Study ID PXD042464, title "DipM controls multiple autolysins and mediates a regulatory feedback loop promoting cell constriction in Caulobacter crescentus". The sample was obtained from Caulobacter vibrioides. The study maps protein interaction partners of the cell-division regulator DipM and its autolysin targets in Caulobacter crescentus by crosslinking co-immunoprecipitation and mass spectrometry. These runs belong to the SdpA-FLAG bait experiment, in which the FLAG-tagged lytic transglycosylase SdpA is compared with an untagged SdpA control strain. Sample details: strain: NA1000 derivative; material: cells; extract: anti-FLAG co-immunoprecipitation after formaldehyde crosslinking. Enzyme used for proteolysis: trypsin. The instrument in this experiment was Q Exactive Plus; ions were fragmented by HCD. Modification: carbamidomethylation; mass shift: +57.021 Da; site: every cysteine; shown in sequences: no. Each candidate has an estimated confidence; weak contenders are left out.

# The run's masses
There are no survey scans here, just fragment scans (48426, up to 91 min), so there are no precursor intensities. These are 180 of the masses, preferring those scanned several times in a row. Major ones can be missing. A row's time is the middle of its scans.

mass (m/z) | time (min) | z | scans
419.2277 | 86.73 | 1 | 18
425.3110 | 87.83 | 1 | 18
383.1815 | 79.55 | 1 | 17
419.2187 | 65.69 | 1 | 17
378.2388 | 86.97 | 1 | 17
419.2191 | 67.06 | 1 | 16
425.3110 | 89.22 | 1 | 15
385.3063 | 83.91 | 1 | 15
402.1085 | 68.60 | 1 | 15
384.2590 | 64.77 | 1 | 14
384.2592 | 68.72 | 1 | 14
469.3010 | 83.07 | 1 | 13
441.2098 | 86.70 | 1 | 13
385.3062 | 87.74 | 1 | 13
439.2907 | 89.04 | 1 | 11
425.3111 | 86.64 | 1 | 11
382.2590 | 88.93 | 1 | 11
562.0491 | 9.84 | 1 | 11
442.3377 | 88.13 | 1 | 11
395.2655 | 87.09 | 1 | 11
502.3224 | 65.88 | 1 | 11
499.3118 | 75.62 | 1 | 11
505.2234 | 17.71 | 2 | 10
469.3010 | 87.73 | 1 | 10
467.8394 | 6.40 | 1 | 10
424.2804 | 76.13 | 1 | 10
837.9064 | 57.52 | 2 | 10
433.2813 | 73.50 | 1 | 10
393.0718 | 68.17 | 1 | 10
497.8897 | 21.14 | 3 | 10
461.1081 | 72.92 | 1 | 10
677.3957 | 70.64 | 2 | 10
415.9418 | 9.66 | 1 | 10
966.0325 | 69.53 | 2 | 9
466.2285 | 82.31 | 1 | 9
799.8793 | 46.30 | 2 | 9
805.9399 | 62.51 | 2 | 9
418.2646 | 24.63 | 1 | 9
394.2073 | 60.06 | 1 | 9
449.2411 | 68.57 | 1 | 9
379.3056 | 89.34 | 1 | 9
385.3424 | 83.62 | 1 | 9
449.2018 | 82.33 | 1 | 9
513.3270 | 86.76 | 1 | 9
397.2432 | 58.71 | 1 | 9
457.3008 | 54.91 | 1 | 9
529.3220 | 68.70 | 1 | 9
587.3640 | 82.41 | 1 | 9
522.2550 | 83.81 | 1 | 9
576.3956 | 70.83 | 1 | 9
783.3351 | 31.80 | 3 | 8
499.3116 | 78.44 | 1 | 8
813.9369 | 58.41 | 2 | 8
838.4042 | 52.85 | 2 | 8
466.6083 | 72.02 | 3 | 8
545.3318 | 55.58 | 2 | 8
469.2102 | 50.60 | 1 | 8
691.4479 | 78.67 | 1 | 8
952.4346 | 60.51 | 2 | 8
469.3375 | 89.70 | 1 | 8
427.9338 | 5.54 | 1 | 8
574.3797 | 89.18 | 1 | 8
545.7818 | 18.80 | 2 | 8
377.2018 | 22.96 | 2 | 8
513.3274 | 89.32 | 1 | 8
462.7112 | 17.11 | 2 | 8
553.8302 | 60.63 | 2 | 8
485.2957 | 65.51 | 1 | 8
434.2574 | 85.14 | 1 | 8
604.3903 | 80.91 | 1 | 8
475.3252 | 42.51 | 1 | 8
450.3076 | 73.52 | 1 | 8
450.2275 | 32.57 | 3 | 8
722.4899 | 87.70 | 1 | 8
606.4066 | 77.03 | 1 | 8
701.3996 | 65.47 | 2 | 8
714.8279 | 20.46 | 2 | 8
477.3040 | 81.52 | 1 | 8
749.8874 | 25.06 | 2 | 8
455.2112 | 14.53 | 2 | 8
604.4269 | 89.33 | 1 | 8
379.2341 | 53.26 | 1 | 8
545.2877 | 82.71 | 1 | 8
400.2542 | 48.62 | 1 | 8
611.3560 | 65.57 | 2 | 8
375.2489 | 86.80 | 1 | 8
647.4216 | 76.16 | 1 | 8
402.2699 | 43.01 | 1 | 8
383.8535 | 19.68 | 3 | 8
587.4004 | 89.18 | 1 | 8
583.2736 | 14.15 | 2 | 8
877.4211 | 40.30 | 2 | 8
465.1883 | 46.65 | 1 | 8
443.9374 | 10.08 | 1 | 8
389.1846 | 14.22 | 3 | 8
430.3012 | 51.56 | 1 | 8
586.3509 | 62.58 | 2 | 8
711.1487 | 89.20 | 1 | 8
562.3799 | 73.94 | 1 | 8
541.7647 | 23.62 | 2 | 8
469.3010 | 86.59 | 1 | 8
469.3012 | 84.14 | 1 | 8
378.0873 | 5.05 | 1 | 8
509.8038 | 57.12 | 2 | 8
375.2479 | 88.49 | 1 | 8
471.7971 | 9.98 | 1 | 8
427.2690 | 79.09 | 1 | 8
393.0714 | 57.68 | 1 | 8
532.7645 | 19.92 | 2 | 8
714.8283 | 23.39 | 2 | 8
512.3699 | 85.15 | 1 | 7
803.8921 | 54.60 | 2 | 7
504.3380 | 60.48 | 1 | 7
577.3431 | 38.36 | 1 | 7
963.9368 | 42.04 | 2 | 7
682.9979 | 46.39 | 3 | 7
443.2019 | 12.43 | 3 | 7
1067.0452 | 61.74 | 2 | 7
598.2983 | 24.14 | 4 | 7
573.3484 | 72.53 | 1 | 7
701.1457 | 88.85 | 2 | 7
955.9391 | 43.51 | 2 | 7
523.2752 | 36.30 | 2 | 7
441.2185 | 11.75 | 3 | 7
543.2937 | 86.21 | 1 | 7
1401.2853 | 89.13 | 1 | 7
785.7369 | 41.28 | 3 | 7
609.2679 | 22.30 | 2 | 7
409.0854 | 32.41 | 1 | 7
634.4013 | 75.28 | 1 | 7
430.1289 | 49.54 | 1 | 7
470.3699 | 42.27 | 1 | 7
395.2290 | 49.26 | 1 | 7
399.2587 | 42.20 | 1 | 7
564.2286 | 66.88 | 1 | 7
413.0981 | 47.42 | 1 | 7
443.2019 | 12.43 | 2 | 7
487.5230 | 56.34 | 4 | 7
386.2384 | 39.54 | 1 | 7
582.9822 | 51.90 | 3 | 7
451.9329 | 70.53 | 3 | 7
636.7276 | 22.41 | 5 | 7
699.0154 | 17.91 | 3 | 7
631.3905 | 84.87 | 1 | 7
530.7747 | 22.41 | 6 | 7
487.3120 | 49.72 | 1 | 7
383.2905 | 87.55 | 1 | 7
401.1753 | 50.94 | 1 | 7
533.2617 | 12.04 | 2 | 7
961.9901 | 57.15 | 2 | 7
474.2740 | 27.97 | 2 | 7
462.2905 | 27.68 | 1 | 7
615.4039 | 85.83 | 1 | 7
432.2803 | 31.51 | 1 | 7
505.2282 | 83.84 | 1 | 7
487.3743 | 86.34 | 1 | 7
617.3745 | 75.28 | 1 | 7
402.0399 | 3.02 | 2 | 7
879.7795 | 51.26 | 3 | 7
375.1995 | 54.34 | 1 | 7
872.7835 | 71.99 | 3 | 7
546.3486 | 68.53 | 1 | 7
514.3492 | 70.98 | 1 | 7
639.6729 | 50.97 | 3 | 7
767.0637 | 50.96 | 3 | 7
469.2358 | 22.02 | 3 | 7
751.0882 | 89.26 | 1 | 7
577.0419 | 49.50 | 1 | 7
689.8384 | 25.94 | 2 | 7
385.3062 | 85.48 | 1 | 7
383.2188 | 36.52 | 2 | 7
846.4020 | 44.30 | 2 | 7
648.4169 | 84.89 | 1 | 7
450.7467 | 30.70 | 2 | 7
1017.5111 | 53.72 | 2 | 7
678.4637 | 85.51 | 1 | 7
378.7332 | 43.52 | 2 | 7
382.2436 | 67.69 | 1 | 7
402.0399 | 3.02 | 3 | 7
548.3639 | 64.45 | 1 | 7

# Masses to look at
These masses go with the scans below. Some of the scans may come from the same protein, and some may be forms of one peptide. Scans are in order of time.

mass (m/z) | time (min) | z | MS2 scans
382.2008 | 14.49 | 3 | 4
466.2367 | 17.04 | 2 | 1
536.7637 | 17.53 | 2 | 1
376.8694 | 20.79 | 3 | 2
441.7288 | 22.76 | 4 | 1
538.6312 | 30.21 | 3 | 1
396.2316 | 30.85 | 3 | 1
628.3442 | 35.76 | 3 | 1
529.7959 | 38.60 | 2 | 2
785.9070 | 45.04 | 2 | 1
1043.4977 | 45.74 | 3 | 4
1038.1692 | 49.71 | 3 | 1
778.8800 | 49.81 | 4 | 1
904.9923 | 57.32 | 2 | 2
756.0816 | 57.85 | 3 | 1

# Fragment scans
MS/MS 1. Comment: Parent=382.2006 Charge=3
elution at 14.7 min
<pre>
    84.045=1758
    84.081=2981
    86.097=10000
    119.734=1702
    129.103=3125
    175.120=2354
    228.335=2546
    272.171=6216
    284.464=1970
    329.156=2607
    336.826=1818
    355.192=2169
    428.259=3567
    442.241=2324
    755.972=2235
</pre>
Sequences that fit:
* GRDLM(+15.99)QGVPR, 0.99
Protein: Cell shape-determining protein MreB (mreB, A0A0H3C7V4)
Fragment annotation: y1 = 175.120, y2 = 272.171, y4 = 428.259, b3 = 329.156, b4 = 442.241, imm Q-NH3 = 84.045, imm L/I = 86.097

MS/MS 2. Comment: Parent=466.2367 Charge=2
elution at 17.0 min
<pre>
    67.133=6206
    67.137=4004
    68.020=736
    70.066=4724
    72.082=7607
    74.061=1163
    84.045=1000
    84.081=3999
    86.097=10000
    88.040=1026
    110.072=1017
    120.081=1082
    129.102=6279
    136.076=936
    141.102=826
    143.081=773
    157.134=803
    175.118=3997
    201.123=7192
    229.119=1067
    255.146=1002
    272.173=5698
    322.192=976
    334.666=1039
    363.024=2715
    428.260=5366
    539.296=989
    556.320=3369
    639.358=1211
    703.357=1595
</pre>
Against scan 1, this peptide measures about 213.12 Da lighter. The peaks in common include that scan's y1, y2 and y4. Moved by the same mass: scan 1's b4 to 229.119 (b2 here).
Sequences that fit:
* DLM(+15.99)QGVPR, 0.99
Protein: Cell shape-determining protein MreB (mreB, A0A0H3C7V4)
Fragment annotation: y1 = 175.118, y2 = 272.173, y4 = 428.260, y5 = 556.320, y6 = 703.357, b2 = 229.119, y2-NH3 = 255.146, y5-NH3 = 539.296, y6-CH4SO = 639.358, a1 = 88.040, a2 = 201.123, imm P = 70.066, imm V = 72.082, imm Q-NH3 = 84.045, imm L/I = 86.097

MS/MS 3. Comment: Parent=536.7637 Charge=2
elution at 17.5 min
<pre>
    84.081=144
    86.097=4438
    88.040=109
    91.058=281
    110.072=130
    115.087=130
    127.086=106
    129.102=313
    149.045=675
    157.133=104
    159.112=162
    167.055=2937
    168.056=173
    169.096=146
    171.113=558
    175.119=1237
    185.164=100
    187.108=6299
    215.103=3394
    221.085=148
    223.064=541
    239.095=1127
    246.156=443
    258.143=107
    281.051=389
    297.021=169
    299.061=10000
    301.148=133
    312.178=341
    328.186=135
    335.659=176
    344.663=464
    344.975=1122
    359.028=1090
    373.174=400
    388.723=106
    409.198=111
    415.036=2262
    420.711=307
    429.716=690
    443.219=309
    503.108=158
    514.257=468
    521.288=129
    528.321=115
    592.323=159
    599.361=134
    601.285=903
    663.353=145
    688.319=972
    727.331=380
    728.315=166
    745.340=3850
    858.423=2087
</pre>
Sequences that fit:
* DVLGSSAMHR, 0.99
Protein: non-specific protein-tyrosine kinase (CCNA_00163, A0A0H3C4L4)
Fragment annotation: y1 = 175.119, y2 = 312.178, y3 = 443.219, y4 = 514.257, y5 = 601.285, y5++ = 301.148, y6 = 688.319, y6++ = 344.663, y7 = 745.340, y7++ = 373.174, y8 = 858.423, y8++ = 429.716, b2 = 215.103, b3 = 328.186, y6-H2O++ = 335.659, y7-H2O = 727.331, y7-NH3 = 728.315, y8-H2O++ = 420.711, a1 = 88.040, a2 = 187.108, int(LG) = 171.113, int(LGS) = 258.143, imm L/I = 86.097, imm H = 110.072

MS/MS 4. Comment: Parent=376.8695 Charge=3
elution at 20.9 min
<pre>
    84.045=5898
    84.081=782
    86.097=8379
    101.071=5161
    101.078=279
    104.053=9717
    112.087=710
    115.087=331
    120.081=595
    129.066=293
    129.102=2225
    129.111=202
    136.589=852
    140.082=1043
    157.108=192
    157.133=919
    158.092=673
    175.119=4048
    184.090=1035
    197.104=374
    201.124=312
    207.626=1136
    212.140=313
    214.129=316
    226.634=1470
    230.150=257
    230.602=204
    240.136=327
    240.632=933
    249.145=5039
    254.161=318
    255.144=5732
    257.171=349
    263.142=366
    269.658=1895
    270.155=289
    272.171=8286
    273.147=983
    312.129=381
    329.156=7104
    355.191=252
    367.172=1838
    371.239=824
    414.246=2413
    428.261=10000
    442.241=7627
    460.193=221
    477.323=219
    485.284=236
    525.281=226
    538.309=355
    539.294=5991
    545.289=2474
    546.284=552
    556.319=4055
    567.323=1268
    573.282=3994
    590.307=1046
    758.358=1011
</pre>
Relative to scan 1, the neutral mass is about 15.99 Da lighter. Recurring here: scan 1's b3, b4, y1, y2 and y4.
Sequences that fit:
* GRDLMQGVPR, 0.99
Protein: Cell shape-determining protein MreB (mreB, A0A0H3C7V4)
Fragment annotation: y1 = 175.119, y2 = 272.171, y2++ = 136.589, y3 = 371.239, y4 = 428.261, y5 = 556.319, b2 = 214.129, b3 = 329.156, b4 = 442.241, b5 = 573.282, b7 = 758.358, y1-H2O = 157.108, y1-NH3 = 158.092, y2-H2O = 254.161, y2-NH3 = 255.144, y5-NH3 = 539.294, b2-NH3 = 197.104, b3-NH3 = 312.129, a4 = 414.246, a5 = 545.289, imm Q-NH3 = 84.045, imm L/I = 86.097, imm Q = 101.071, imm M = 104.053, imm R-NH3 = 112.087

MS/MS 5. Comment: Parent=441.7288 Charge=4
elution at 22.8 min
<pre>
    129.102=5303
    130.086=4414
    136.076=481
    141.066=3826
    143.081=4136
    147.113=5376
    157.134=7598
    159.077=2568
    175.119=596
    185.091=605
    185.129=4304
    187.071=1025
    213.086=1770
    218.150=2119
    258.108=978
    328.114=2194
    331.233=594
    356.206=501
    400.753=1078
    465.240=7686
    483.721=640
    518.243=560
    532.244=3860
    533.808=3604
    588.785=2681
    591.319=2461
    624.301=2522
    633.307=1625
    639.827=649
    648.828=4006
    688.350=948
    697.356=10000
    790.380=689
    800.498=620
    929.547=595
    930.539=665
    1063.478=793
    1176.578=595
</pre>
Sequences that fit:
* LAADPDDHEARLELAK, 0.99
Protein: Thioredoxin (CCNA_00109, A0A0H3C5Z7)
Fragment annotation: y1 = 147.113, y2 = 218.150, y3 = 331.233, y7 = 800.498, y7++ = 400.753, y8 = 929.547, y9++ = 533.808, y9+++ = 356.206, y10++ = 591.319, y11++ = 648.828, y12++ = 697.356, y12+++ = 465.240, y14++ = 790.380, b2 = 185.129, y1-H2O = 129.102, y1-NH3 = 130.086, y11-H2O++ = 639.827, y12-H2O++ = 688.350, a2 = 157.134, int(AA) = 143.081, int(AD-CO) = 159.077, int(DP-CO) = 185.091, int(AD) = 187.071, int(DP) = 213.086, int(AAD) = 258.108, int(DPD) = 328.114

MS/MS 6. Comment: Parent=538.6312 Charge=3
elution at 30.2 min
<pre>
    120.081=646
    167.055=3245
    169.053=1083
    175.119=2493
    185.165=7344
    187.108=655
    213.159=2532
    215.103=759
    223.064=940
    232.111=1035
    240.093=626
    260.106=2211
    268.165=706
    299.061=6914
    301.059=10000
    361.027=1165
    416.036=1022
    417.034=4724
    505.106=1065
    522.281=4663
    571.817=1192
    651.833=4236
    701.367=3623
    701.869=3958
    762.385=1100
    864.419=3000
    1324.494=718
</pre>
Sequences that fit:
* VIVCVPSGATAVERR, 0.90
Protein: Cell shape-determining protein MreB (mreB, A0A0H3C7V4)
Fragment annotation: y1 = 175.119, y10++ = 522.281, y11++ = 571.817, y12++ = 651.833, y13++ = 701.367, b2 = 213.159, a2 = 185.165, y13++ iso1 = 701.869

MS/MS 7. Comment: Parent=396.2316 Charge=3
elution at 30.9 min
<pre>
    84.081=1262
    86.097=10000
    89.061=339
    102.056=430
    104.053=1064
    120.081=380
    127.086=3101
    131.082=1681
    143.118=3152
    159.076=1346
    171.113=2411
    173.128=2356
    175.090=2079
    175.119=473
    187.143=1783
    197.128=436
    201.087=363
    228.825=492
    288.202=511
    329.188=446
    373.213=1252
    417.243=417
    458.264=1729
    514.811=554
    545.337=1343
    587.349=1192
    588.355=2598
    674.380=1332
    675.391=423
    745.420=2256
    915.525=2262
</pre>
Sequences that fit:
* ASIGLAELERK, 0.99
Protein: non-specific protein-tyrosine kinase (CCNA_00163, A0A0H3C4L4)
Fragment annotation: y4 = 545.337, y5 = 674.380, y6 = 745.420, y6++ = 373.213, y8 = 915.525, y8++ = 458.264, y9++ = 514.811, b2 = 159.076, b4 = 329.188, a2 = 131.082, int(IG-CO) = 143.118, int(IG) = 171.113, int(AE) = 201.087, imm K-NH3 = 84.081, imm L/I = 86.097, imm E = 102.056

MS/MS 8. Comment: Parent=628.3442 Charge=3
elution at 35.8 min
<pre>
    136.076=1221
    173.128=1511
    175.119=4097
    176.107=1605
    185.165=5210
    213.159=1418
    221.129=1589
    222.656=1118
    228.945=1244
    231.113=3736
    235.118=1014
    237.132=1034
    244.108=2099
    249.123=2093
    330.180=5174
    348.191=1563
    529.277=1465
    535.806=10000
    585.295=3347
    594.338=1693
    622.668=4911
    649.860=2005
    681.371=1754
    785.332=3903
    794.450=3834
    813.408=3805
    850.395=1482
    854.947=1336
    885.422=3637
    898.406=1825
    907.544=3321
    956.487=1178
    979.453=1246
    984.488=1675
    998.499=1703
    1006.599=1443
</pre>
Sequences that fit:
* RELADIDGQIQAEIRR, 0.90
Protein: non-specific protein-tyrosine kinase (CCNA_00163, A0A0H3C4L4)
Fragment annotation: y1 = 175.119, y3++ = 222.656, y9++ = 535.806, y11++ = 649.860, b5 = 585.295, b7 = 813.408, b15++ = 854.947, precursor-NH3+++ = 622.668

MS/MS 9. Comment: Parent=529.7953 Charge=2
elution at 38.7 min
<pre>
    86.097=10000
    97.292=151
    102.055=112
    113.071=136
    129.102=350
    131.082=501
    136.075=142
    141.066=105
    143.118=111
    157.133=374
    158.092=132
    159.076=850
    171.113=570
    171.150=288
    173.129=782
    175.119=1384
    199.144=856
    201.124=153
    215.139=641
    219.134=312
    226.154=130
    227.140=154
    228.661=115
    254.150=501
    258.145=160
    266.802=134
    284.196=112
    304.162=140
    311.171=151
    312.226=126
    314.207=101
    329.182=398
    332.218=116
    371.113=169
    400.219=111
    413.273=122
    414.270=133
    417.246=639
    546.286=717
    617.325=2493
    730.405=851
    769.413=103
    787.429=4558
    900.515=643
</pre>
Against scan 7, the neutral mass is about 128.10 Da lighter. The peaks in common include scan 7's b2 and b4. Shifted by that mass: that scan's y4 to 417.246 (y3 here), y5 to 546.286 (y4 here), y6 to 617.325 (y5 here), y8 to 787.429 (y7 here).
Sequences that fit:
* ASIGLAELER, 0.99
Protein: non-specific protein-tyrosine kinase (CCNA_00163, A0A0H3C4L4)
Fragment annotation: y1 = 175.119, y2 = 304.162, y3 = 417.246, y4 = 546.286, y5 = 617.325, y6 = 730.405, y7 = 787.429, y8 = 900.515, b2 = 159.076, b4 = 329.182, y1-NH3 = 158.092, y3-NH3 = 400.219, y7-H2O = 769.413, b2-H2O = 141.066, b3-H2O = 254.150, b4-H2O = 311.171, a2 = 131.082, int(IG-CO) = 143.118, int(IG) = 171.113, int(SI-CO) = 173.129, int(SI) = 201.124, int(SIG) = 258.145, int(IGL) = 284.196, imm L/I = 86.097, imm E = 102.055

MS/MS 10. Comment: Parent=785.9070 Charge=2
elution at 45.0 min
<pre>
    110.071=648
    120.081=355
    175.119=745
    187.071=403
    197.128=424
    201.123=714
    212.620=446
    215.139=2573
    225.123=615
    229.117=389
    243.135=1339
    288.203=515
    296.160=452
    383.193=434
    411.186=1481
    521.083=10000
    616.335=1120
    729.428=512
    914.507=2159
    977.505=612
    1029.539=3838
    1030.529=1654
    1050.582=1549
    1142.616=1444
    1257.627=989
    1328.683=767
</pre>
Sequences that fit:
* ELADIDGQIQAEIR, 0.99
Protein: non-specific protein-tyrosine kinase (CCNA_00163, A0A0H3C4L4)
Fragment annotation: y1 = 175.119, y2 = 288.203, y5 = 616.335, y6 = 729.428, y8 = 914.507, y9 = 1029.539, y10 = 1142.616, y11 = 1257.627, y12 = 1328.683, b2 = 243.135, b2-H2O = 225.123, b3-H2O = 296.160, b4-H2O = 411.186, a2 = 215.139, int(AD) = 187.071, int(DI-CO) = 201.123, int(DI) = 229.117

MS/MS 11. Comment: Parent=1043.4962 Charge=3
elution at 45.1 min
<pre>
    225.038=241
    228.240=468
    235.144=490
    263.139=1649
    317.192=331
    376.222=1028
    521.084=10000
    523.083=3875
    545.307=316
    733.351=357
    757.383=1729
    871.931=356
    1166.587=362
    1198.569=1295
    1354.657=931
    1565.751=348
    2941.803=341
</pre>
Sequences that fit:
* VYLANGDPEGAAEVVAM(+15.99)APADAKDPDLDAAR, 0.90
Protein: Thioredoxin (CCNA_00109, A0A0H3C5Z7)
Fragment annotation: y3 = 317.192, y5 = 545.307, y7 = 757.383, y13 = 1354.657, y24++ = 1198.569, b2 = 263.139, b3 = 376.222, b7 = 733.351, a2 = 235.144

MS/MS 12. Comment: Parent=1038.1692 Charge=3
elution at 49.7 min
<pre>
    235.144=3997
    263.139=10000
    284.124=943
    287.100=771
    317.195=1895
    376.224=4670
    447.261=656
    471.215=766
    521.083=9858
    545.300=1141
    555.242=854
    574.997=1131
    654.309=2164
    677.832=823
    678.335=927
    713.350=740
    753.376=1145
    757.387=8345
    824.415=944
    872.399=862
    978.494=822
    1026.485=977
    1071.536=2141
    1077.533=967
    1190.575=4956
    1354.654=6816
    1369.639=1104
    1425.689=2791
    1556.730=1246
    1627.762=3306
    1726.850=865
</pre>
Compared with scan 11, this peptide measures about 15.98 Da lighter. The peaks in common include scan 11's b2, b3, y3, y5, y7 and y13. Moved by the same mass, divided by the ion's charge: that scan's y24++ to 1190.575.
Sequences that fit:
* VYLANGDPEGAAEVVAMAPADAKDPDLDAAR, 0.99
Protein: Thioredoxin (CCNA_00109, A0A0H3C5Z7)
Fragment annotation: y3 = 317.195, y5 = 545.300, y7 = 757.387, y8 = 872.399, y10 = 1071.536, y13 = 1354.654, y13++ = 677.832, y14 = 1425.689, y14++ = 713.350, y16 = 1627.762, y17 = 1726.850, y22++ = 1077.533, y24++ = 1190.575, b2 = 263.139, b3 = 376.224, b4 = 447.261, b16 = 1556.730, b14-NH3 = 1369.639, a2 = 235.144, int(PEG) = 284.124, int(NGD) = 287.100, int(PEGAAE) = 555.242, y13++ iso1 = 678.335

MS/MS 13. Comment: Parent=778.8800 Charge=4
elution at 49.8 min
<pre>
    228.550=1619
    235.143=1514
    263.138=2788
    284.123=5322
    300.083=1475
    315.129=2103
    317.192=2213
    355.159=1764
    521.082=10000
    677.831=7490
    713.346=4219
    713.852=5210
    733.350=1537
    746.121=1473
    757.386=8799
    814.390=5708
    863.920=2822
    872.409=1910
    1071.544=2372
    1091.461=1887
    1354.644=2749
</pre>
Same neutral mass as scan 12, in a different charge state and at about the same time. The peaks in common include that scan's b2, y3, y7, y8, y10, y13, y13++ and y14++.
Sequences that fit:
* VYLANGDPEGAAEVVAMAPADAKDPDLDAAR, 0.90
Protein: Thioredoxin (CCNA_00109, A0A0H3C5Z7)
Fragment annotation: y3 = 317.192, y7 = 757.386, y8 = 872.409, y10 = 1071.544, y13 = 1354.644, y13++ = 677.831, y14++ = 713.346, y16++ = 814.390, y17++ = 863.920, b2 = 263.138, b7 = 733.350, a2 = 235.143, int(PEG) = 284.123, int(PEGA) = 355.159, y14++ iso1 = 713.852

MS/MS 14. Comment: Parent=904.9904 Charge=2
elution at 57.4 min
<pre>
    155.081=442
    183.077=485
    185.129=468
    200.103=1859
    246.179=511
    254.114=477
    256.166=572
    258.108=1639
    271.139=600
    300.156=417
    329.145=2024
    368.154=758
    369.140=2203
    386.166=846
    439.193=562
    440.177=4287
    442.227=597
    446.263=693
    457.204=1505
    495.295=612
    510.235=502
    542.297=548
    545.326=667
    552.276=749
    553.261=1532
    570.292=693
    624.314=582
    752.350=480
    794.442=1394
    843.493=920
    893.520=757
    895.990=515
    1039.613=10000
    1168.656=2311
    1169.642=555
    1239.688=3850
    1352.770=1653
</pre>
Sequences that fit:
* QAADALAEPVGQIVEAVK, 0.99
Protein: Cell shape-determining protein MreB (mreB, A0A0H3C7V4)
Fragment annotation: y2 = 246.179, y4 = 446.263, y5 = 545.326, y8 = 843.493, y10 = 1039.613, y11 = 1168.656, y12 = 1239.688, y13 = 1352.770, b2 = 200.103, b3 = 271.139, b4 = 386.166, b5 = 457.204, b6 = 570.292, b2-NH3 = 183.077, b3-NH3 = 254.114, b4-H2O = 368.154, b4-NH3 = 369.140, b5-H2O = 439.193, b5-NH3 = 440.177, b6-H2O = 552.276, b6-NH3 = 553.261, b8-H2O = 752.350, precursor-H2O++ = 895.990, int(AL) = 185.129, int(ALA) = 256.166, int(AAD) = 258.108, int(DAL) = 300.156, int(AADA) = 329.145, int(PVGQI) = 495.295

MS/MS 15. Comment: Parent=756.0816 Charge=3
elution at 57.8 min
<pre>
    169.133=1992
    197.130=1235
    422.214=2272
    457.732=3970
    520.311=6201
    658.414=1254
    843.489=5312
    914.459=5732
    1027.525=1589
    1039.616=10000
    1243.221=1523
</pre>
Against scan 14, this peptide measures about 457.26 Da heavier. Shared peaks include scan 14's y8 and y10. Moved by the same mass: that scan's b5 to 914.459 (b9 here).
Sequences that fit:
* ISEKQAADALAEPVGQIVEAVK, 0.90
Protein: Cell shape-determining protein MreB (mreB, A0A0H3C7V4)
Fragment annotation: y6 = 658.414, y8 = 843.489, y10 = 1039.616, y10++ = 520.311, b8++ = 422.214, b9 = 914.459, b9++ = 457.732, int(PV-CO) = 169.133, int(PV) = 197.130

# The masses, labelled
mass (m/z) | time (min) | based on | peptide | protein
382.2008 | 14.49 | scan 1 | GRDLM(+15.99)QGVPR | mreB
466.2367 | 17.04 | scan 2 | DLM(+15.99)QGVPR | mreB
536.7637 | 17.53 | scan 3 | DVLGSSAMHR | non-specific protein-tyrosine kinase (A0A0H3C4L4)
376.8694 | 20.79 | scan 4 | GRDLMQGVPR | mreB
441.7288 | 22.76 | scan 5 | LAADPDDHEARLELAK | Thioredoxin (A0A0H3C5Z7)
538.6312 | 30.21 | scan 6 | VIVCVPSGATAVERR | mreB
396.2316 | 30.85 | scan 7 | ASIGLAELERK | non-specific protein-tyrosine kinase (A0A0H3C4L4)
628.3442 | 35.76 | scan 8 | RELADIDGQIQAEIRR | non-specific protein-tyrosine kinase (A0A0H3C4L4)
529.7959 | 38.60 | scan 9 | ASIGLAELER | non-specific protein-tyrosine kinase (A0A0H3C4L4)
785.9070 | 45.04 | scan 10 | ELADIDGQIQAEIR | non-specific protein-tyrosine kinase (A0A0H3C4L4)
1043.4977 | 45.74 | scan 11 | VYLANGDPEGAAEVVAM(+15.99)APADAKDPDLDAAR | Thioredoxin (A0A0H3C5Z7)
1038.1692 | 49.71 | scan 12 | VYLANGDPEGAAEVVAMAPADAKDPDLDAAR | Thioredoxin (A0A0H3C5Z7)
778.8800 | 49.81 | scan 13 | VYLANGDPEGAAEVVAMAPADAKDPDLDAAR | Thioredoxin (A0A0H3C5Z7)
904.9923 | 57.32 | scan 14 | QAADALAEPVGQIVEAVK | mreB
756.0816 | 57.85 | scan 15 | ISEKQAADALAEPVGQIVEAVK | mreB

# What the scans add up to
- Scans 1, 2, 4, 6, 14 and 15: 5 peptides of Cell shape-determining protein MreB (mreB, A0A0H3C7V4). These scans cover residues 107-121, 237-246 and 250-271 of its 347 residues.
- Scans 3, 7, 8, 9 and 10: 5 peptides of non-specific protein-tyrosine kinase (CCNA_00163, A0A0H3C4L4). These scans cover residues 338-353, 389-399 and 633-642 of its 739 residues.
- Scans 5, 11, 12 and 13: 2 peptides of Thioredoxin (CCNA_00109, A0A0H3C5Z7). These scans cover residues 173-203 and 223-238 of its 299 residues.